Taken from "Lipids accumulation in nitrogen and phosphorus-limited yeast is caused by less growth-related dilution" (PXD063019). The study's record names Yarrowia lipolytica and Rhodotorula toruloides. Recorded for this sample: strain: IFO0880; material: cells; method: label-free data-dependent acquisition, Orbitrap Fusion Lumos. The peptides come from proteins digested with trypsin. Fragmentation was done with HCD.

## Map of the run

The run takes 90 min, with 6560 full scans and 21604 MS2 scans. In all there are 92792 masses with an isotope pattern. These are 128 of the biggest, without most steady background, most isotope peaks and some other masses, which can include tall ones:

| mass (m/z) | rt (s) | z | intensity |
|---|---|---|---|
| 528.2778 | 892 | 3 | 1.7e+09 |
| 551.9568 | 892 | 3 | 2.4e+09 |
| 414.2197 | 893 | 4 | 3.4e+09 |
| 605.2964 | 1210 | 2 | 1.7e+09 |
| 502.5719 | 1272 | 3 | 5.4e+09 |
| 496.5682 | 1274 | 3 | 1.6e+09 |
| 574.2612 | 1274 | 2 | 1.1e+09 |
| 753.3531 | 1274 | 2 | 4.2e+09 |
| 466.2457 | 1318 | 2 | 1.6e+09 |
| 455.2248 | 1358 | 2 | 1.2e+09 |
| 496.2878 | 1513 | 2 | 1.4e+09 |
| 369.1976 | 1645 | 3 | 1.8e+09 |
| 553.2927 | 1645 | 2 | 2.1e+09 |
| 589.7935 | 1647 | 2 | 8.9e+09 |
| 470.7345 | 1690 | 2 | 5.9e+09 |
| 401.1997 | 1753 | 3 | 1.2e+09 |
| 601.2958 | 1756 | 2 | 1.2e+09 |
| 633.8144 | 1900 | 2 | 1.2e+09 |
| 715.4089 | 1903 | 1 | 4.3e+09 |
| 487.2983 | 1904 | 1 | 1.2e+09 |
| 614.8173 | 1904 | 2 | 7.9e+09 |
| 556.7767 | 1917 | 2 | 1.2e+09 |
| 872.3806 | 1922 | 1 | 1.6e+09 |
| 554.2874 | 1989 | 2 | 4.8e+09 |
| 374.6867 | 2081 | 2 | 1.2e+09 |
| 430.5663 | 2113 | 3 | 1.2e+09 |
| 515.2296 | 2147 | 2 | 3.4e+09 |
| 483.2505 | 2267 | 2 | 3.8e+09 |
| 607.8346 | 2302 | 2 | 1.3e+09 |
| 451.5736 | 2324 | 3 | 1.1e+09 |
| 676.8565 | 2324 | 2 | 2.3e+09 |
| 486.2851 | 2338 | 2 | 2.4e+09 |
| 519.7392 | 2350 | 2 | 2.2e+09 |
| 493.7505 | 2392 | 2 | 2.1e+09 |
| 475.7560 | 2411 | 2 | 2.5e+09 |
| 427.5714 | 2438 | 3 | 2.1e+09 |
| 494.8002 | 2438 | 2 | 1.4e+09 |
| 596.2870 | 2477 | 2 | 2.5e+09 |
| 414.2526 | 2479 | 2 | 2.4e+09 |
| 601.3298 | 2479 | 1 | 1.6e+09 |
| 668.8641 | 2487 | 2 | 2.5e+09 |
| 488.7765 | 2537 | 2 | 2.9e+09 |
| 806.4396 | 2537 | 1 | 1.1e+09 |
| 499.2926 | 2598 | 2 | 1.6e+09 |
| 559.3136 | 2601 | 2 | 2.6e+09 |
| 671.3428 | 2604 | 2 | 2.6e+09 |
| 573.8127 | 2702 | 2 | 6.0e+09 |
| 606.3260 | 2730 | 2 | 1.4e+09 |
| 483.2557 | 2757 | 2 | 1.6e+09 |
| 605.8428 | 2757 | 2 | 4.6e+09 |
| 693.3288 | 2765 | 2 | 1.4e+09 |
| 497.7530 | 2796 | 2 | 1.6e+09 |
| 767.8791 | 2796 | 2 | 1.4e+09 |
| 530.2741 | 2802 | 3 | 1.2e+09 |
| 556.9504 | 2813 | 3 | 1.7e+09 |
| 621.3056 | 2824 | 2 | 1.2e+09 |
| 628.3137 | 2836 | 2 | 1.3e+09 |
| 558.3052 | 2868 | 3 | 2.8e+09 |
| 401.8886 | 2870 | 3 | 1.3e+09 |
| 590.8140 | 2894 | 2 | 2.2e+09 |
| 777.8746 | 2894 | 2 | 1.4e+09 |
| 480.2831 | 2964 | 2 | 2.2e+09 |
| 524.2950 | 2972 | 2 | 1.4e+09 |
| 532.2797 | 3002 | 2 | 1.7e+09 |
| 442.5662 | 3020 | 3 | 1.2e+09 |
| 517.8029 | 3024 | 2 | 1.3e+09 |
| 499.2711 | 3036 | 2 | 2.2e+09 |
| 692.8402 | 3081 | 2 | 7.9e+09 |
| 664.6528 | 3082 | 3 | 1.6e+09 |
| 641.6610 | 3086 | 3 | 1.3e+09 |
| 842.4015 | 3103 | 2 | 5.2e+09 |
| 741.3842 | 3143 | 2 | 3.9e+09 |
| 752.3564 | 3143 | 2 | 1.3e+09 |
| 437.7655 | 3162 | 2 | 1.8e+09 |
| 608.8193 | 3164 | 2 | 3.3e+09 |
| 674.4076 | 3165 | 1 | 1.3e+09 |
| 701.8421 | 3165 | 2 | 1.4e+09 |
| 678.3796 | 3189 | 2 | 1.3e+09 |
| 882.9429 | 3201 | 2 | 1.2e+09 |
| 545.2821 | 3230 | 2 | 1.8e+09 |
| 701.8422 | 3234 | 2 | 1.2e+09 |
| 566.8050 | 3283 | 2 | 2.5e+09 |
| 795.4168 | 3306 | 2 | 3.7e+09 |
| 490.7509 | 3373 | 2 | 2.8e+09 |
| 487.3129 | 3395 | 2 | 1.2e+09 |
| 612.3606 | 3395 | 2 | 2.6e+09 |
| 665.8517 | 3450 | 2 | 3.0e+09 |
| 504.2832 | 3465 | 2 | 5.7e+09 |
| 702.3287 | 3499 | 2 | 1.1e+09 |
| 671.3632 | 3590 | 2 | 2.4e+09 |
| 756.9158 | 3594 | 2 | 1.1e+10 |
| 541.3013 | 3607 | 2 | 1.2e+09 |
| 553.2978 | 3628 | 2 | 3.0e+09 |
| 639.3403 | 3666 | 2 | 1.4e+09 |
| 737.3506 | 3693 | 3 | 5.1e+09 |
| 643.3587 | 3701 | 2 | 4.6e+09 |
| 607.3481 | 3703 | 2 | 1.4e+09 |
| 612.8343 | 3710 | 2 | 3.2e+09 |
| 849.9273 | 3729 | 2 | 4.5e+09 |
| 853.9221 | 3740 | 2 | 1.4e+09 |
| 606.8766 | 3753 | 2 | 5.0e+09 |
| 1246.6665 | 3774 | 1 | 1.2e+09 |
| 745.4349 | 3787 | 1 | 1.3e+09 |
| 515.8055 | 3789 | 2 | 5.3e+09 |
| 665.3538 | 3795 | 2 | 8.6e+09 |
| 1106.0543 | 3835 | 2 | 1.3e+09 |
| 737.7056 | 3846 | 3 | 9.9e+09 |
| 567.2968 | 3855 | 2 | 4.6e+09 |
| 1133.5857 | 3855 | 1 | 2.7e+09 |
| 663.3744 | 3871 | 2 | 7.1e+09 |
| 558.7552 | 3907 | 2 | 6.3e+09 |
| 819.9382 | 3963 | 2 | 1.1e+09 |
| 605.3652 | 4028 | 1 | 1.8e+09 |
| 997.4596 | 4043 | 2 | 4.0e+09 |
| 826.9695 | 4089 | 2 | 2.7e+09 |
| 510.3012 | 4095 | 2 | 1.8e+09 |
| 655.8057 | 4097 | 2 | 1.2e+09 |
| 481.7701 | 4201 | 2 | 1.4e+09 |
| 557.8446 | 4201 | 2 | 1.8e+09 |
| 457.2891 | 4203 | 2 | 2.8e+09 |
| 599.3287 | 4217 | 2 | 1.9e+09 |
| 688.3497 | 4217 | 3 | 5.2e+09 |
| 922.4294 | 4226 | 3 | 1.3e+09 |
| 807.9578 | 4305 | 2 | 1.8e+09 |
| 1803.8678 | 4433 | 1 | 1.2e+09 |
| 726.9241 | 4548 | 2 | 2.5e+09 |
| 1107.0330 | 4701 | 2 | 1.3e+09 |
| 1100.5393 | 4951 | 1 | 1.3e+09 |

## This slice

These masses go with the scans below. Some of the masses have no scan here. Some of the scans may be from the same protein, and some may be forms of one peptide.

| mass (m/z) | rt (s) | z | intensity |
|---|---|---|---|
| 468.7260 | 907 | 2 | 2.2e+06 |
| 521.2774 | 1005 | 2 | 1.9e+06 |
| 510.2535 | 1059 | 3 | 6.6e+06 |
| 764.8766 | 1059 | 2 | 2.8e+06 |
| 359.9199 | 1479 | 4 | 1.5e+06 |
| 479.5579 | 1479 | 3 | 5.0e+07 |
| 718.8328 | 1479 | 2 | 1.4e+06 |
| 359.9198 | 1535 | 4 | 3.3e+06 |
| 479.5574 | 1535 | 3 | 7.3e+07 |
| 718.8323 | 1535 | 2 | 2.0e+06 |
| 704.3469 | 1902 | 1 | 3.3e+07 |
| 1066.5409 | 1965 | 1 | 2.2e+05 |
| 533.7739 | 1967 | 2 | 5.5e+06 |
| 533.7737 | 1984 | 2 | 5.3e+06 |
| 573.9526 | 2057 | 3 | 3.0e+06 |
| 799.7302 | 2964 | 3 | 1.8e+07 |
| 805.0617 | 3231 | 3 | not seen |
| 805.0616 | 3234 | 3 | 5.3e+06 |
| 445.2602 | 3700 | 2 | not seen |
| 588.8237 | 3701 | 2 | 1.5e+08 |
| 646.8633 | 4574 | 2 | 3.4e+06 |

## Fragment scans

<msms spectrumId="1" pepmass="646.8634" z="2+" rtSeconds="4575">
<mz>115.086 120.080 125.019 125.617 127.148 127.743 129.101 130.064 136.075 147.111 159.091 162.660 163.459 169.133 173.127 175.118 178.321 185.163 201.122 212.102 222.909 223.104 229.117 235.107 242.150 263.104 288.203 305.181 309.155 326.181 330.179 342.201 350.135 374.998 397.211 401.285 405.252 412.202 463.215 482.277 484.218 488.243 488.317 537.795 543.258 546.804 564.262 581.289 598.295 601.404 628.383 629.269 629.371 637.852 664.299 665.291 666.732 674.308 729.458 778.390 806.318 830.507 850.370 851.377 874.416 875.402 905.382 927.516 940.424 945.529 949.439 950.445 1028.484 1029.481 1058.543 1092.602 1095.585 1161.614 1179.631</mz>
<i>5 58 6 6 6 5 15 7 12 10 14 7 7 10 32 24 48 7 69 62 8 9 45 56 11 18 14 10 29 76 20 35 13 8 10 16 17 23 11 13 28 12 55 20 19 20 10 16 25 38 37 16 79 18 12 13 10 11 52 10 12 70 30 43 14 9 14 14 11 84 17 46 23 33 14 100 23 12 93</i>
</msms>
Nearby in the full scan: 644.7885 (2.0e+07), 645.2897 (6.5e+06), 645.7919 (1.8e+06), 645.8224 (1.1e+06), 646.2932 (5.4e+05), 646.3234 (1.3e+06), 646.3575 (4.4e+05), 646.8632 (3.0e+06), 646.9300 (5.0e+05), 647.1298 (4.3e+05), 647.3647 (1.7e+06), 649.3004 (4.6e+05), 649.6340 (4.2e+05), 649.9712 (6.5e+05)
Ranking:
#1 ISFDTQLSLIR | confident, 99%
Protein: Vacuolar transporter chaperone complex subunit 4 (AAT19DRAFT_13009, A0A2T0ADB3)
Fragment assignments:
y1	175.118
y2	288.203
y3	401.285
y4	488.317
y5	601.404
y6	729.458
y7	830.507
y8	945.529
y9	1092.602
y9(2+)	546.804
y10	1179.631
b2	201.122
b4	463.215
b5	564.262
y8-H2O	927.516
y9-H2O(2+)	537.795
y10-H2O	1161.614
b3-H2O	330.179
b6-H2O	674.308
b8-H2O	874.416
b8-NH3	875.402
a2	173.127
parent-H2O(2+)	637.852
internal SF	235.107
internal QL	242.150
internal SFD	350.135
Imm-F	120.080

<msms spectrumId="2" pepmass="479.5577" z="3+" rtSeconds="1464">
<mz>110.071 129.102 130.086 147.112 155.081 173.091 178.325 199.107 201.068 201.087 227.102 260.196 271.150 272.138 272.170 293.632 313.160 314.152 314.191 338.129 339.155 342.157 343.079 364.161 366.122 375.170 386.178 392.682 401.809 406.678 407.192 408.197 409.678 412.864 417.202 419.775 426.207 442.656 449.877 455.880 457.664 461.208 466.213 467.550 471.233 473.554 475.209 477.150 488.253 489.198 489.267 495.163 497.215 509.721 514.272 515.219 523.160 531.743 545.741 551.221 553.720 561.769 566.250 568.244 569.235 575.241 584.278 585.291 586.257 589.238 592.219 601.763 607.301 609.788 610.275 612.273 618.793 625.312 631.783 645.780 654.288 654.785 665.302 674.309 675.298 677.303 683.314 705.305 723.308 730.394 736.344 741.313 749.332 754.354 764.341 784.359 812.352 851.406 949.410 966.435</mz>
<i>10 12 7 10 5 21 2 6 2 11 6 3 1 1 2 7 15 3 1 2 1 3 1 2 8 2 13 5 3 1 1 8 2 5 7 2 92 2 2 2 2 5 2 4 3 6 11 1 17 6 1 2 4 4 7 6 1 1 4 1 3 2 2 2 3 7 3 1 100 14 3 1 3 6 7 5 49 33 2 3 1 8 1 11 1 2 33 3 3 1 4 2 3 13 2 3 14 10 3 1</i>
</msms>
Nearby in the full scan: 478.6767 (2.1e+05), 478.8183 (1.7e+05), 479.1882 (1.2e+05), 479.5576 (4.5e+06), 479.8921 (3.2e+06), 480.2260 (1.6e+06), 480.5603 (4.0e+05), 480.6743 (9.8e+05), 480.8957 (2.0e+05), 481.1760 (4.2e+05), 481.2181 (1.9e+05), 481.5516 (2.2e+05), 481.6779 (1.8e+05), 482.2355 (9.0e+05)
Ranking:
#1 AENRDPEHC[Nethylmaleimide]LK | confident, 99%
Protein: NADH-ubiquinone oxidoreductase (AAT19DRAFT_15947, A0A061AH69)
Fragment assignments:
y1	147.112
y2	260.196
y3	488.253
y4	625.312
y4(2+)	313.160
y5	754.354
y6	851.406
y6(2+)	426.207
y7	966.435
y8(2+)	561.769
y9(2+)	618.793
y9(3+)	412.864
y10(3+)	455.880
b2	201.087
b4	471.233
b5	586.257
b5(2+)	293.632
b6	683.314
b6(2+)	342.157
b7	812.352
b7(2+)	406.678
b8	949.410
b8(2+)	475.209
b9(2+)	589.238
b10(2+)	645.780
y1-H2O	129.102
y1-NH3	130.086
y4-H2O	607.301
y5-H2O	736.344
y6-H2O(2+)	417.202
y9-H2O(2+)	609.788
y9-NH3(2+)	610.275
y10-H2O(2+)	674.309
b5-H2O	568.244
b5-NH3	569.235
b6-H2O	665.302
a2	173.091
a7	784.359
parent-H2O(3+)	473.554
internal PE-CO	199.107
internal PE	227.102
internal NR	271.150
internal HC[Nethylmaleimide]-CO	338.129
internal PEH	364.161
internal HC[Nethylmaleimide]	366.122
internal NRD	386.178
internal EHC[Nethylmaleimide]	495.163
internal ENRD	515.219
internal PEHC[Nethylmaleimide]	592.219
internal PEHC[Nethylmaleimide]L	705.305
Imm-H	110.071

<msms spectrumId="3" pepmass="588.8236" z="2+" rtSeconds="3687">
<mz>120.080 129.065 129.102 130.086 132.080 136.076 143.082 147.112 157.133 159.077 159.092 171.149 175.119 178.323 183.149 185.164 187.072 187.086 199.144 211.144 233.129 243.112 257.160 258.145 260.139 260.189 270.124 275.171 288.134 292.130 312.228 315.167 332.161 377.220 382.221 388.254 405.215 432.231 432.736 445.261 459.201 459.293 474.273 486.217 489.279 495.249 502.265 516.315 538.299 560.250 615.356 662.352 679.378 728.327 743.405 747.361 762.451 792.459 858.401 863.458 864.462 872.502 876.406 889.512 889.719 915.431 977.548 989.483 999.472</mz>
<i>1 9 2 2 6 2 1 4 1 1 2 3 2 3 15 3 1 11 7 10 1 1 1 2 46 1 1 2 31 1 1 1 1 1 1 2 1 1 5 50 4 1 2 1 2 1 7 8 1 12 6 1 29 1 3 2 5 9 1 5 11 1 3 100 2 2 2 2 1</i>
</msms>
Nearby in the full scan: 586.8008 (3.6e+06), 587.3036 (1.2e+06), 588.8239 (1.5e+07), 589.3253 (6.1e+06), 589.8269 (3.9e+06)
Ranking:
#1 TWPIYGAIQK | confident, 99%
Protein: NADH-ubiquinone oxidoreductase (AAT19DRAFT_15947, A0A061AH69)
Fragment assignments:
y1	147.112
y2	275.171
y3	388.254
y4	459.293
y5	516.315
y6	679.378
y7	792.459
y8	889.512
y8(2+)	445.261
y9(2+)	538.299
b2	288.134
y1-H2O	129.102
y1-NH3	130.086
y2-H2O	257.160
y2-NH3	258.145
y6-NH3	662.352
b2-H2O	270.124
a2	260.139
internal GA	129.065
internal PI-CO	183.149
internal PI	211.144
internal YGA	292.130
internal IYGA	405.215
internal PIYGA	502.265
Imm-Y	136.076
Imm-W	159.092

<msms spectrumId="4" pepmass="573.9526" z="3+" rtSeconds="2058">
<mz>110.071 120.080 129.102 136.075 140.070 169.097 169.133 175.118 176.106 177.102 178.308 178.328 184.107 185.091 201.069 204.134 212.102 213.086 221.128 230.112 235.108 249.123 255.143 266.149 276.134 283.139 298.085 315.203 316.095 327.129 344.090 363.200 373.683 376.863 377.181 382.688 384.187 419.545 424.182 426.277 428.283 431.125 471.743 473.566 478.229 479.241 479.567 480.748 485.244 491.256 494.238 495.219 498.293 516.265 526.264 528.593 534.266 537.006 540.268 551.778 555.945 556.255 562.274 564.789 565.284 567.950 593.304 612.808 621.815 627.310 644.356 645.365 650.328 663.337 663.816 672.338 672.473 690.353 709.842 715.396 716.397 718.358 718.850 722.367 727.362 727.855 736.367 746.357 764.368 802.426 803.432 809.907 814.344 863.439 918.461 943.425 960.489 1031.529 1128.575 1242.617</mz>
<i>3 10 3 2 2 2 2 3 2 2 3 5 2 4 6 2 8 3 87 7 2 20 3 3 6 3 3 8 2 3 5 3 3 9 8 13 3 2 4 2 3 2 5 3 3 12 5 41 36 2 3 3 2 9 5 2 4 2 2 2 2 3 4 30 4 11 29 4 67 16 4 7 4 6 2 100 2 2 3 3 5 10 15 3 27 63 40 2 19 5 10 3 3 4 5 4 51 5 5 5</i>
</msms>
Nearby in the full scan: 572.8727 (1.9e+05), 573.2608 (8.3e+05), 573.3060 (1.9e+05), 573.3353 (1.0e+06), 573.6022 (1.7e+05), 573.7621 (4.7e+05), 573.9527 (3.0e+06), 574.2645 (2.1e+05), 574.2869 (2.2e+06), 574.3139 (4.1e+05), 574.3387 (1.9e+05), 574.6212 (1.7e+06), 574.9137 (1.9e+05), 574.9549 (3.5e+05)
Ranking:
#1 TFQTGGPAPVHTYSTR | confident, 99%
Protein: RHTO0S03e04676g1_1 (RHTO0S_03e04676g, A0A061ALY0)
Fragment assignments:
y1	175.118
y3	363.200
y4	526.264
y5	627.310
y6	764.368
y6(2+)	382.688
y7	863.439
y8	960.489
y8(2+)	480.748
y9	1031.529
y9(2+)	516.265
y10	1128.575
y10(2+)	564.789
y11(2+)	593.304
y12	1242.617
y12(2+)	621.815
y13(2+)	672.338
y14(2+)	736.367
y15(2+)	809.907
y15(3+)	540.268
b2	249.123
b3	377.181
b4	478.229
y6-H2O	746.357
y6-H2O(2+)	373.683
y8-H2O(2+)	471.743
y12-H2O(2+)	612.808
y13-H2O(2+)	663.337
y13-NH3(2+)	663.816
y14-H2O(2+)	727.362
y14-NH3(2+)	727.855
a2	221.128
parent-H2O(3+)	567.950
internal PA	169.097
internal GGP	212.102
internal QT	230.112
internal PAP	266.149
internal FQ	276.134
internal GGPA	283.139
Imm-H	110.071
Imm-F	120.080
Imm-Y	136.075
Further peaks fit a co-eluting peptide: C[Nethylmaleimide]DSATDLPAK (2+, m/z 573.26): y3 315.203, b2 344.090, y4 428.283, b3 431.125, y6 644.356, y7 715.396, y8 802.426

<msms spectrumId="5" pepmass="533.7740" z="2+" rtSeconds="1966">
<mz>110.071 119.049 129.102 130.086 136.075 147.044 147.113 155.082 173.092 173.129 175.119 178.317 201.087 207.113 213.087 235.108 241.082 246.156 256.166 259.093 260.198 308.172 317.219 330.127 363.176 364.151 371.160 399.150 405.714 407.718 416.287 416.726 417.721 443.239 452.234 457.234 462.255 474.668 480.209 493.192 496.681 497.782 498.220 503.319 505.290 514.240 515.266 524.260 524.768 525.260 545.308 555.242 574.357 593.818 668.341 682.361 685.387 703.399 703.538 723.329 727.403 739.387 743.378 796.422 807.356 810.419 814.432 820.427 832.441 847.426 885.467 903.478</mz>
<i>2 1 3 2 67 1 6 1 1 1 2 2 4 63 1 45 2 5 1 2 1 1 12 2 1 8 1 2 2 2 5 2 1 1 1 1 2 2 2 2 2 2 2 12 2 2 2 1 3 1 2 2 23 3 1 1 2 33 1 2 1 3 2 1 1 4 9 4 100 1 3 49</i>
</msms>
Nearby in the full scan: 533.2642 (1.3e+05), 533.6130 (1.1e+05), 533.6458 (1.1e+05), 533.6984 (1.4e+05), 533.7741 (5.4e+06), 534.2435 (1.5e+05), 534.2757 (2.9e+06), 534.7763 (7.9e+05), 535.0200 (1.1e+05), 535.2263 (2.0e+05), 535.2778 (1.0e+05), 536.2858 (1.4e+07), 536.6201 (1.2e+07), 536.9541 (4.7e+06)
Ranking:
#1 YAEEASVGIK | confident, 99%
Protein: DNA-directed RNA polymerases I, II, and III subunit RPABC1 (RHTO0S_10e04126g, A0A061BDI0)
Fragment assignments:
y1	147.113
y2	260.198
y3	317.219
y4	416.287
y5	503.319
y6	574.357
y7	703.399
y8	832.441
y8(2+)	416.726
y9	903.478
b2	235.108
b3	364.151
b4	493.192
b8	807.356
y1-H2O	129.102
y1-NH3	130.086
y7-H2O	685.387
y8-H2O	814.432
y8-H2O(2+)	407.718
y9-H2O	885.467
y9-H2O(2+)	443.239
a2	207.113
parent-H2O(2+)	524.768
parent-NH3(2+)	525.260
internal AE-CO	173.092
internal AE	201.087
internal EE-H2O	241.082
internal EE	259.093
internal AEE	330.127
Imm-Y	136.075

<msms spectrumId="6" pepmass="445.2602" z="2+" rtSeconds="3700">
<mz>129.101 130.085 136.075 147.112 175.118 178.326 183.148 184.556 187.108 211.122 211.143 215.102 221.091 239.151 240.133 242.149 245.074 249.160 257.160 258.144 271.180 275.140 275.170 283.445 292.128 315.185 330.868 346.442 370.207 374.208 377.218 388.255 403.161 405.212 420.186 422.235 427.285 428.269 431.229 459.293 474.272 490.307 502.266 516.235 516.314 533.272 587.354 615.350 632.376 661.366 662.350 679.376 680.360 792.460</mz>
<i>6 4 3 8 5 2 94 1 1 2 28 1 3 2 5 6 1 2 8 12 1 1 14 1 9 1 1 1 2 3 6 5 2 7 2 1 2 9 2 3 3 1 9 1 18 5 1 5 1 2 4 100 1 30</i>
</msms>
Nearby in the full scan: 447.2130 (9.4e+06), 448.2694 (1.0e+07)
Relative to scan 3, the neutral mass is about 287.13 Da lighter. Recurring here: that scan's y1, y2, y3, y4, y5, y6 and y7.
Ranking:
#1 PIYGAIQK | confident, 99%
Protein: NADH-ubiquinone oxidoreductase (AAT19DRAFT_15947, A0A061AH69)
Fragment assignments:
y1	147.112
y2	275.170
y3	388.255
y4	459.293
y5	516.314
y6	679.376
y7	792.460
b2	211.143
b3	374.208
b4	431.229
b5	502.266
b6	615.350
y1-H2O	129.101
y1-NH3	130.085
y2-H2O	257.160
y2-NH3	258.144
y6-NH3	662.350
a2	183.148
a5	474.272
a6	587.354
internal YG	221.091
internal IQ	242.149
internal YGA	292.128
internal GAIQ	370.207
internal IYGA	405.212
Imm-Y	136.075

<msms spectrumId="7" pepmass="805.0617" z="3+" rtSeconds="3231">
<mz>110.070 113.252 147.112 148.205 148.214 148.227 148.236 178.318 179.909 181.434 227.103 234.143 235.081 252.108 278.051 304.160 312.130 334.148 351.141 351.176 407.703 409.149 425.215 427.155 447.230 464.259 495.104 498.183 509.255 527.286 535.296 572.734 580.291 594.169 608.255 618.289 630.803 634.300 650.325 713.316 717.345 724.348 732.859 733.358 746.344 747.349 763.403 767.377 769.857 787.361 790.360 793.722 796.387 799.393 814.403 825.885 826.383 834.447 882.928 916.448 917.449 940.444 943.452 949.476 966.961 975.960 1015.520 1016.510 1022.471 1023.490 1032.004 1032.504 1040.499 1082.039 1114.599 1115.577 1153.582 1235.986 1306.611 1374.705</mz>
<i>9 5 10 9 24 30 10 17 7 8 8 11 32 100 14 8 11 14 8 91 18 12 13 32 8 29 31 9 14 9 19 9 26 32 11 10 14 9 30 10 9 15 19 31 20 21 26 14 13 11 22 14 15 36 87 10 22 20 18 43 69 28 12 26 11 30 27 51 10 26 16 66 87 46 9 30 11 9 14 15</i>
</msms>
Ranking:
#1 NHVLADLADGTH[Oxidation]IPEPHASTSSK | likely, 70%
Protein: BY PROTMAP: gi|342320734|gb|EGU12673.1| Proteophosphoglycan ppg4 [Rhodotorula glutinis ATCC 204091] (FGENESH: predicted gene_1.530, A0A0K3C4U4), if the peptide is right
Fragment assignments:
y1	147.112
y2	234.143
y5	509.255
y6	580.291
y7	717.345
y8	814.403
y8(2+)	407.703
y9	943.452
y10	1040.499
y11	1153.582
y14(2+)	732.859
y15(2+)	790.360
y16(2+)	825.885
y20(2+)	1032.004
b2	252.108
b3	351.176
b4	464.259
b5	535.296
b6	650.325
b7	763.403
b8	834.447
b9	949.476
b12(2+)	630.803
b17(2+)	917.449
y8-H2O	796.387
y10-H2O	1022.471
y14-NH3(2+)	724.348
y19-NH3(2+)	966.961
b2-NH3	235.081
b3-NH3	334.148
b4-NH3	447.230
parent-NH3(3+)	799.393
internal PE	227.103
internal GTH[Oxidation]	312.130
internal GTH[Oxidation]I	425.215
internal DGTH[Oxidation]	427.155
Imm-H	110.070
y14(2+) isotope	733.358

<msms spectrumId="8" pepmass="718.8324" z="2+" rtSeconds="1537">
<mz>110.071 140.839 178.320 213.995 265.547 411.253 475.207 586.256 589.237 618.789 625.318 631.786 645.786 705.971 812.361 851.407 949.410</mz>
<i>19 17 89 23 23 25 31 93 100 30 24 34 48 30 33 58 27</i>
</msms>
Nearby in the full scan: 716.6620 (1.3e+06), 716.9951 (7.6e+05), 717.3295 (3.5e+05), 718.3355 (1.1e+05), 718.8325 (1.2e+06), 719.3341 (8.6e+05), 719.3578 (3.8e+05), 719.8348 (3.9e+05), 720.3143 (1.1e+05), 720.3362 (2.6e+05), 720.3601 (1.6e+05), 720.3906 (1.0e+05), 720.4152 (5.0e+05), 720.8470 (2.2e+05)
The same neutral mass as scan 2, at another charge. Shared peaks include that scan's b7, b8, b8(2+), b9(2+), b10(2+), y4, y6 and y9(2+).
Ranking:
#1 AENRDPEHC[Nethylmaleimide]LK | confident, 99%
Protein: NADH-ubiquinone oxidoreductase (AAT19DRAFT_15947, A0A061AH69)
Fragment assignments:
y4	625.318
y6	851.407
y9(2+)	618.789
b5	586.256
b7	812.361
b8	949.410
b8(2+)	475.207
b9(2+)	589.237
b10(2+)	645.786
Imm-H	110.071

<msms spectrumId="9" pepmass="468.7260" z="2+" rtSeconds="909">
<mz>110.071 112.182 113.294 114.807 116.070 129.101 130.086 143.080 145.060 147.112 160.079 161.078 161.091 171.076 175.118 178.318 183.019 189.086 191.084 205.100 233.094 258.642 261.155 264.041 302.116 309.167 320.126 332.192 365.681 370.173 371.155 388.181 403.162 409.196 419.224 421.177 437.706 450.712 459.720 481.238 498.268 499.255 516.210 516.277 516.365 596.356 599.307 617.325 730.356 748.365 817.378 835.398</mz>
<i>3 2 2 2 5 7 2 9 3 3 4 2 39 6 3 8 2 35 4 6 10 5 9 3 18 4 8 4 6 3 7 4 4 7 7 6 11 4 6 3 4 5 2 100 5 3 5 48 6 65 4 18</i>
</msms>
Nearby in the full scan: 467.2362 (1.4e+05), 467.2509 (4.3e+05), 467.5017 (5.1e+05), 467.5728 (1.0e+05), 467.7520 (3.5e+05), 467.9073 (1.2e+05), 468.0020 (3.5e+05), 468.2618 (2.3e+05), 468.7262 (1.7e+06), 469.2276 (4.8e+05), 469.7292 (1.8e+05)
Ranking:
#1 TSMTPSANK | confident, 99%
Protein: DNA-directed RNA polymerases I, II, and III subunit RPABC1 (RHTO0S_10e04126g, A0A061BDI0)
Fragment assignments:
y1	147.112
y2	261.155
y3	332.192
y4	419.224
y5	516.277
y5(2+)	258.642
y6	617.325
y6(2+)	309.167
y7	748.365
y8	835.398
b2	189.086
b3	320.126
b4	421.177
y1-H2O	129.101
y1-NH3	130.086
y5-H2O	498.268
y5-NH3	499.255
y6-H2O	599.307
y7-H2O	730.356
y7-H2O(2+)	365.681
y8-H2O	817.378
y8-H2O(2+)	409.196
b2-H2O	171.076
b3-H2O	302.116
b4-H2O	403.162
a2	161.091
parent-H2O(2+)	459.720
internal MT-CO	205.100
internal MT	233.094
internal PSAN	370.173

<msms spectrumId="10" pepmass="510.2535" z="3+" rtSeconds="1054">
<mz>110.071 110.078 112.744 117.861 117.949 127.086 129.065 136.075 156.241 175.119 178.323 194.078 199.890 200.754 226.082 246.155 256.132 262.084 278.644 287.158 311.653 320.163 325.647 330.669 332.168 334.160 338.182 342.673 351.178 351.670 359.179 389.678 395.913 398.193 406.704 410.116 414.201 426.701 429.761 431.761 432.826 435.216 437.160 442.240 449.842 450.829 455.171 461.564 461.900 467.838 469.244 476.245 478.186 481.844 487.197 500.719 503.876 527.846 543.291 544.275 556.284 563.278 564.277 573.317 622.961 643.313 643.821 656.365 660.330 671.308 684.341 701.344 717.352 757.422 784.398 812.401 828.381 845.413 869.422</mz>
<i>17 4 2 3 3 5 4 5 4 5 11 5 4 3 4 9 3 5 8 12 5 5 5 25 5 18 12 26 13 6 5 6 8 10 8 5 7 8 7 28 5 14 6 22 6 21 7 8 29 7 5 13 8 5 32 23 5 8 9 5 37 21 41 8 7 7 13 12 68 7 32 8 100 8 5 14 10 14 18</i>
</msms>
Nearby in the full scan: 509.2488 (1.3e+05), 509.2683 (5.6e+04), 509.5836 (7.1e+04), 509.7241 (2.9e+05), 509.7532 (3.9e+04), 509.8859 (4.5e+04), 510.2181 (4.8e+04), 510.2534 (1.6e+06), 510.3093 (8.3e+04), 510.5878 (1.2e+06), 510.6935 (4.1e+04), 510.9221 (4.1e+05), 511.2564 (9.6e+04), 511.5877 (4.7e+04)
Ranking:
#1 DRGLNQQGPSTEAR | confident, 99%
Protein: Vacuolar transporter chaperone complex subunit 4 (AAT19DRAFT_13009, A0A2T0ADB3)
Fragment assignments:
y1	175.119
y2	246.155
y4	476.245
y5	563.278
y6	660.330
y6(2+)	330.669
y7	717.352
y7(2+)	359.179
y8	845.413
b4	442.240
b5	556.284
b5(2+)	278.644
b6	684.341
b6(2+)	342.673
b7	812.401
b7(2+)	406.704
b8	869.422
b8(2+)	435.216
y8-NH3	828.381
y8-H2O(2+)	414.201
b6-NH3(2+)	334.160
b7-NH3(2+)	398.193
b8-NH3(2+)	426.701

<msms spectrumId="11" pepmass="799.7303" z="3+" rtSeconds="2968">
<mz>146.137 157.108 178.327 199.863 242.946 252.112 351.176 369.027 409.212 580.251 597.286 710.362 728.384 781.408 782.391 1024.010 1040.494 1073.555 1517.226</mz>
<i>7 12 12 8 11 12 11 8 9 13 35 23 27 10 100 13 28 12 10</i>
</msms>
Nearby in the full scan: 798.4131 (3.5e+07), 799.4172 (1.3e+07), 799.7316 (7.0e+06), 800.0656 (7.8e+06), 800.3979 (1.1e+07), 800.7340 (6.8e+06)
Ranking:
#1 NHVLADLADGTHIPEPHASTSSK | possible, 60%
Protein: BY PROTMAP: gi|342320734|gb|EGU12673.1| Proteophosphoglycan ppg4 [Rhodotorula glutinis ATCC 204091] (FGENESH: predicted gene_1.530, A0A0K3C4U4), if the peptide is right
Fragment assignments:
y10	1040.494
y20(2+)	1024.010
y21(2+)	1073.555
b2	252.112
b3	351.176
b8-NH3(2+)	409.212

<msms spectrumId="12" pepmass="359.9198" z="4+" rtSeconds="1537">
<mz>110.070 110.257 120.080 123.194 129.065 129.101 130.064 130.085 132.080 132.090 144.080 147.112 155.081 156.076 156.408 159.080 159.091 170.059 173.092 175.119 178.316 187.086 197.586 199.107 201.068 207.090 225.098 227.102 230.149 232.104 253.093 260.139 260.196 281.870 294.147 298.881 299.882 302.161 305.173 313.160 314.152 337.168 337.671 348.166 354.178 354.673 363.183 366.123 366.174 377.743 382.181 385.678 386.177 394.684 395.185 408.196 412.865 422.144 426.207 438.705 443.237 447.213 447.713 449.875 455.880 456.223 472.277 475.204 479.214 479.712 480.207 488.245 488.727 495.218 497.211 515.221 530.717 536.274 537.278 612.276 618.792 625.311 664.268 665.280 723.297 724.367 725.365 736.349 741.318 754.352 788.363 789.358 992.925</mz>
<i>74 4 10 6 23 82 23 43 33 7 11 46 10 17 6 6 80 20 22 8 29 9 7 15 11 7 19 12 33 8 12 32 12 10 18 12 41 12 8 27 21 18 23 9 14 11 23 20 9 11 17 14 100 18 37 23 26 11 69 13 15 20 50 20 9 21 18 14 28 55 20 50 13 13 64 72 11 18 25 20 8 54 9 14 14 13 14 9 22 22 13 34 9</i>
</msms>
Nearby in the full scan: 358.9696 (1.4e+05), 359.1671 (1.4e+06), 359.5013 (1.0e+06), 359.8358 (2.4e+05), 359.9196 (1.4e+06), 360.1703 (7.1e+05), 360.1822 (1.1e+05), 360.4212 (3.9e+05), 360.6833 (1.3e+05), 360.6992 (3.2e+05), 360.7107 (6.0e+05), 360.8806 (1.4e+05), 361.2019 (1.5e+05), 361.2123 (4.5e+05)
Same neutral mass as scan 8, in a different charge state and at about the same time. Recurring here: scan 8's b8(2+), y4 and y9(2+).
Ranking:
#1 AENRDPEHC[Nethylmaleimide]LK | confident, 99%
Protein: NADH-ubiquinone oxidoreductase (AAT19DRAFT_15947, A0A061AH69)
Fragment assignments:
y1	147.112
y2	260.196
y3	488.245
y4	625.311
y4(2+)	313.160
y5	754.352
y6(2+)	426.207
y9(2+)	618.792
y9(3+)	412.865
y10(3+)	455.880
b8(2+)	475.204
y1-H2O	129.101
y1-NH3	130.085
y5-H2O	736.349
a2	173.092
internal NRD	386.177
internal ENRD	515.221
Imm-H	110.070

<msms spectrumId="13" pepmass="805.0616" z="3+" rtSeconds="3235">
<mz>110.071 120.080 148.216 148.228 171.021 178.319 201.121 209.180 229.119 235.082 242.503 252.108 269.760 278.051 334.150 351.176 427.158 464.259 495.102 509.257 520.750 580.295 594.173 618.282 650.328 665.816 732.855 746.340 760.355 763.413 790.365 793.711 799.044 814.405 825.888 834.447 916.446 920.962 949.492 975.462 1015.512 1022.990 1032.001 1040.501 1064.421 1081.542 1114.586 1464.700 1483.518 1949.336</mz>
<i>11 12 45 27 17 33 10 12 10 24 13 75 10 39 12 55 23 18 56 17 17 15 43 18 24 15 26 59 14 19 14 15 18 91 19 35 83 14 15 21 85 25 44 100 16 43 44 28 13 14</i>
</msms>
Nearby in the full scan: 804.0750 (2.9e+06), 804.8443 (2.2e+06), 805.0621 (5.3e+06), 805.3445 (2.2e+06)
Ranking:
#1 NHVLADLADGTH[Oxidation]IPEPHASTSSK | likely, 70%
Protein: BY PROTMAP: gi|342320734|gb|EGU12673.1| Proteophosphoglycan ppg4 [Rhodotorula glutinis ATCC 204091] (FGENESH: predicted gene_1.530, A0A0K3C4U4), if the peptide is right
Fragment assignments:
y5	509.257
y6	580.295
y8	814.405
y10	1040.501
y10(2+)	520.750
y14	1464.700
y14(2+)	732.855
y15(2+)	790.365
y16(2+)	825.888
y19(2+)	975.462
y20(2+)	1032.001
y21(2+)	1081.542
b2	252.108
b3	351.176
b4	464.259
b6	650.328
b7	763.413
b8	834.447
y20-H2O(2+)	1022.990
b2-NH3	235.082
b3-NH3	334.150
parent-H2O(3+)	799.044
internal DL-CO	201.121
internal DL	229.119
internal DGTH[Oxidation]	427.158
Imm-H	110.071

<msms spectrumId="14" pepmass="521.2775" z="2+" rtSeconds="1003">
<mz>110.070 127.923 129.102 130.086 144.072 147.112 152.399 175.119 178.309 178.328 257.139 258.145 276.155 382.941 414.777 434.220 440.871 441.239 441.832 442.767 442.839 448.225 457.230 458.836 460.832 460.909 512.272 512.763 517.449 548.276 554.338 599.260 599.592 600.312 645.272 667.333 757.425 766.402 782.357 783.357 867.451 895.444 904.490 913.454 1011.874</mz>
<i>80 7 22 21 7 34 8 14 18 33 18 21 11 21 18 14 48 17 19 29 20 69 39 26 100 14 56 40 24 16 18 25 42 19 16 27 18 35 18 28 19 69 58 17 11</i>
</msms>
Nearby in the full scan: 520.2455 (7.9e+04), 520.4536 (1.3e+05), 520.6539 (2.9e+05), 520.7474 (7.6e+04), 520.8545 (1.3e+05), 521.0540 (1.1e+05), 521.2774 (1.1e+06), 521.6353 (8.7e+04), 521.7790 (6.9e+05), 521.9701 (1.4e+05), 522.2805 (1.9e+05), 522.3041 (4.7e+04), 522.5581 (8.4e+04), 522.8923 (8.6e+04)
Ranking:
#1 HFRPEVEK | probable, 90%
Protein: NADH dehydrogenase [ubiquinone] flavoprotein 1, mitochondrial (Rt10032_c05g2190, A0A511KCS3)
Fragment assignments:
y1	147.112
y2	276.155
y6	757.425
y7	904.490
b3	441.239
b5	667.333
b6	766.402
b7	895.444
b7(2+)	448.225
y1-H2O	129.102
y1-NH3	130.086
y2-H2O	258.145
a2	257.139
a7	867.451
parent-H2O(2+)	512.272
parent-NH3(2+)	512.763
Imm-H	110.070

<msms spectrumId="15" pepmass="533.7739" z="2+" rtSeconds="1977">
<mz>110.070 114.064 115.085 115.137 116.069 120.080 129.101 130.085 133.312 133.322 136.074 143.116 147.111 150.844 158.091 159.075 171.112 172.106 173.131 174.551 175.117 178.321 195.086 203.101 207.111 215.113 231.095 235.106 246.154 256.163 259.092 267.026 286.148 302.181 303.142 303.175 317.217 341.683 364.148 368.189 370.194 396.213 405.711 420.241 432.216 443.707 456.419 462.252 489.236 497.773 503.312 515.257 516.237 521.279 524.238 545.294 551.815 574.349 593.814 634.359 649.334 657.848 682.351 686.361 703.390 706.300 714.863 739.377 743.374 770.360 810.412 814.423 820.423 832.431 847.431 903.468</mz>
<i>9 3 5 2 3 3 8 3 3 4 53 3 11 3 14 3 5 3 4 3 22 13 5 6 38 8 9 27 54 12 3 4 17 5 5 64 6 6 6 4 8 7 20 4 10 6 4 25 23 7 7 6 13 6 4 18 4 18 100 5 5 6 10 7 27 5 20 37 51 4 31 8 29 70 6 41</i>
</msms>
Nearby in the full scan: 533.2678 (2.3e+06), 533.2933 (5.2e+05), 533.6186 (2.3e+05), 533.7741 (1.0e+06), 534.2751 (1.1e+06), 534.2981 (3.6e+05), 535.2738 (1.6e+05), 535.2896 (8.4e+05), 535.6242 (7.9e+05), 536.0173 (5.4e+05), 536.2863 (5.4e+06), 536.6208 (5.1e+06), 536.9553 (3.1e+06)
Same precursor as scan 5 and at about the same time. Shared peaks include scan 5's b3, y1, y3, y5, y6, y7, y8 and y9.
Ranking:
#1 YAEEASVGIK | confident, 99%
Protein: DNA-directed RNA polymerases I, II, and III subunit RPABC1 (RHTO0S_10e04126g, A0A061BDI0)
Fragment assignments:
y1	147.111
y3	317.217
y5	503.312
y6	574.349
y7	703.390
y8	832.431
y9	903.468
b2	235.106
b3	364.148
y1-H2O	129.101
y1-NH3	130.085
y7-NH3	686.361
y8-H2O	814.423
a2	207.111
Imm-Y	136.074

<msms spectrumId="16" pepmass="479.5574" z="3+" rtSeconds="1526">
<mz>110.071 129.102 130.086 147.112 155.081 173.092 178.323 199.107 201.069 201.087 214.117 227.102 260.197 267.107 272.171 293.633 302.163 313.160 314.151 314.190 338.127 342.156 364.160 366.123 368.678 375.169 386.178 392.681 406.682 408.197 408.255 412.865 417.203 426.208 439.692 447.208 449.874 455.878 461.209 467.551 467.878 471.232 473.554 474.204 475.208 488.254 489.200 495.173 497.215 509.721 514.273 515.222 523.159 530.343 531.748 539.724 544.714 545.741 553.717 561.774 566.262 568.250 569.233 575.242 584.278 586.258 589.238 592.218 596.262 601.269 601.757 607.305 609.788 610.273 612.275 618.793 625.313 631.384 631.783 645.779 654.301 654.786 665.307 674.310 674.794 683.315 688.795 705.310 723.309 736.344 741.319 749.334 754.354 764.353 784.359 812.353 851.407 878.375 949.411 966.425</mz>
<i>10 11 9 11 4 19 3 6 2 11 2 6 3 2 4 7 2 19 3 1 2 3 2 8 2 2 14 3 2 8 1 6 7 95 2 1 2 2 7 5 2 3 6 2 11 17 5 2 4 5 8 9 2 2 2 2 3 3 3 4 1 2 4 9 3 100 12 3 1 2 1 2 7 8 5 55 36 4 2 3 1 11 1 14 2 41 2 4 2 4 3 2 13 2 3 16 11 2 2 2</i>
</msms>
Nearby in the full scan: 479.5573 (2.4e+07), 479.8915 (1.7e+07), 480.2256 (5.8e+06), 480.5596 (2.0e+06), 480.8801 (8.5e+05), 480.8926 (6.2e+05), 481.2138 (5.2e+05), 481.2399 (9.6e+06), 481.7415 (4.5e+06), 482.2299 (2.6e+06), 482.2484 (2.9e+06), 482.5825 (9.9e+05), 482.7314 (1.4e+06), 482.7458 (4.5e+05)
Same neutral mass as scan 8, at another charge and at about the same time. Shared peaks include that scan's b7, b8, b8(2+), b9(2+), b10(2+), y4, y6 and y9(2+).
Ranking:
#1 AENRDPEHC[Nethylmaleimide]LK | confident, 99%
Protein: NADH-ubiquinone oxidoreductase (AAT19DRAFT_15947, A0A061AH69)
Fragment assignments:
y1	147.112
y2	260.197
y3	488.254
y4	625.313
y4(2+)	313.160
y5	754.354
y6	851.407
y6(2+)	426.208
y7	966.425
y8(2+)	561.774
y9(2+)	618.793
y9(3+)	412.865
y10(3+)	455.878
b2	201.087
b4	471.232
b5	586.258
b5(2+)	293.633
b6	683.315
b6(2+)	342.156
b7	812.353
b7(2+)	406.682
b8	949.411
b8(2+)	475.208
b9(2+)	589.238
b10(2+)	645.779
y1-H2O	129.102
y1-NH3	130.086
y4-H2O	607.305
y5-H2O	736.344
y5-H2O(2+)	368.678
y6-H2O(2+)	417.203
y9-H2O(2+)	609.788
y9-NH3(2+)	610.273
y10-H2O(2+)	674.310
y10-NH3(2+)	674.794
b5-H2O	568.250
b5-NH3	569.233
b6-H2O	665.307
a2	173.092
a7	784.359
parent-H2O(3+)	473.554
internal PE-CO	199.107
internal PE	227.102
internal EH	267.107
internal HC[Nethylmaleimide]-CO	338.127
internal PEH	364.160
internal HC[Nethylmaleimide]	366.123
internal NRD	386.178
internal ENRD	515.222
internal PEHC[Nethylmaleimide]	592.218
Imm-H	110.071

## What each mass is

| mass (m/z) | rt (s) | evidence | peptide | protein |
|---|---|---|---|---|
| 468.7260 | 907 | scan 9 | TSMTPSANK | DNA-directed RNA polymerases I, II, and III subunit RPABC1 (A0A061BDI0) |
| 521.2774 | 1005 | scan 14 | HFRPEVEK | NADH dehydrogenase [ubiquinone] flavoprotein 1, mitochondrial (A0A511KCS3) |
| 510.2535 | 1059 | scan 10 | DRGLNQQGPSTEAR | Vacuolar transporter chaperone complex subunit 4 (A0A2T0ADB3) |
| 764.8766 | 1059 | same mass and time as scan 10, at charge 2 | DRGLNQQGPSTEAR | Vacuolar transporter chaperone complex subunit 4 (A0A2T0ADB3) |
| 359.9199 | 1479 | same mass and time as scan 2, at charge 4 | AENRDPEHC[Nethylmaleimide]LK | NADH-ubiquinone oxidoreductase (A0A061AH69) |
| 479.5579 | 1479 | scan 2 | AENRDPEHC[Nethylmaleimide]LK | NADH-ubiquinone oxidoreductase (A0A061AH69) |
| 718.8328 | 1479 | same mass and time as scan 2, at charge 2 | AENRDPEHC[Nethylmaleimide]LK | NADH-ubiquinone oxidoreductase (A0A061AH69) |
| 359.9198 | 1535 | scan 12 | AENRDPEHC[Nethylmaleimide]LK | NADH-ubiquinone oxidoreductase (A0A061AH69) |
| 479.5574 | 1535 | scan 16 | AENRDPEHC[Nethylmaleimide]LK | NADH-ubiquinone oxidoreductase (A0A061AH69) |
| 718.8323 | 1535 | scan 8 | AENRDPEHC[Nethylmaleimide]LK | NADH-ubiquinone oxidoreductase (A0A061AH69) |
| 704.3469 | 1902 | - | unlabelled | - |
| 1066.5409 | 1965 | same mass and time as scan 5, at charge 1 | YAEEASVGIK | DNA-directed RNA polymerases I, II, and III subunit RPABC1 (A0A061BDI0) |
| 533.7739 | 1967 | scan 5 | YAEEASVGIK | DNA-directed RNA polymerases I, II, and III subunit RPABC1 (A0A061BDI0) |
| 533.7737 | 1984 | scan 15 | YAEEASVGIK | DNA-directed RNA polymerases I, II, and III subunit RPABC1 (A0A061BDI0) |
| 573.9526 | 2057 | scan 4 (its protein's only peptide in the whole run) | TFQTGGPAPVHTYSTR | RHTO0S03e04676g1_1 (A0A061ALY0) (rests on one peptide) |
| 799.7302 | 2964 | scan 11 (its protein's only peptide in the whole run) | NHVLADLADGTHIPEPHASTSSK (uncertain) | BY PROTMAP: gi|342320734|gb|EGU12673.1| Proteophosphoglycan ppg4 [Rhodotorula glutinis ATCC 204091] (A0A0K3C4U4), if the peptide is right (rests on one peptide) |
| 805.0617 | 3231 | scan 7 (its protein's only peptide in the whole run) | NHVLADLADGTH[Oxidation]IPEPHASTSSK (uncertain) | BY PROTMAP: gi|342320734|gb|EGU12673.1| Proteophosphoglycan ppg4 [Rhodotorula glutinis ATCC 204091] (A0A0K3C4U4), if the peptide is right (rests on one peptide) |
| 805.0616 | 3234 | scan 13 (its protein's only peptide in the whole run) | NHVLADLADGTH[Oxidation]IPEPHASTSSK (uncertain) | BY PROTMAP: gi|342320734|gb|EGU12673.1| Proteophosphoglycan ppg4 [Rhodotorula glutinis ATCC 204091] (A0A0K3C4U4), if the peptide is right (rests on one peptide) |
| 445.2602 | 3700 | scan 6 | PIYGAIQK | NADH-ubiquinone oxidoreductase (A0A061AH69) |
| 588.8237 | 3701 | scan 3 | TWPIYGAIQK | NADH-ubiquinone oxidoreductase (A0A061AH69) |
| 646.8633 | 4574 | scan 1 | ISFDTQLSLIR | Vacuolar transporter chaperone complex subunit 4 (A0A2T0ADB3) |

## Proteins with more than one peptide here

- Scans 1 and 10: 2 peptides of Vacuolar transporter chaperone complex subunit 4 (AAT19DRAFT_13009, A0A2T0ADB3). These scans cover residues 424-434 and 665-678 of its 829 residues.
- Scans 2, 3, 6, 8, 12 and 16: 3 peptides of NADH-ubiquinone oxidoreductase (AAT19DRAFT_15947, A0A061AH69). These scans cover residues 60-70 and 146-155 of its 155 residues.
- Scans 5, 9 and 15: 2 peptides of DNA-directed RNA polymerases I, II, and III subunit RPABC1 (RHTO0S_10e04126g, A0A061BDI0). These scans cover residues 76-85 and 108-116 of its 210 residues.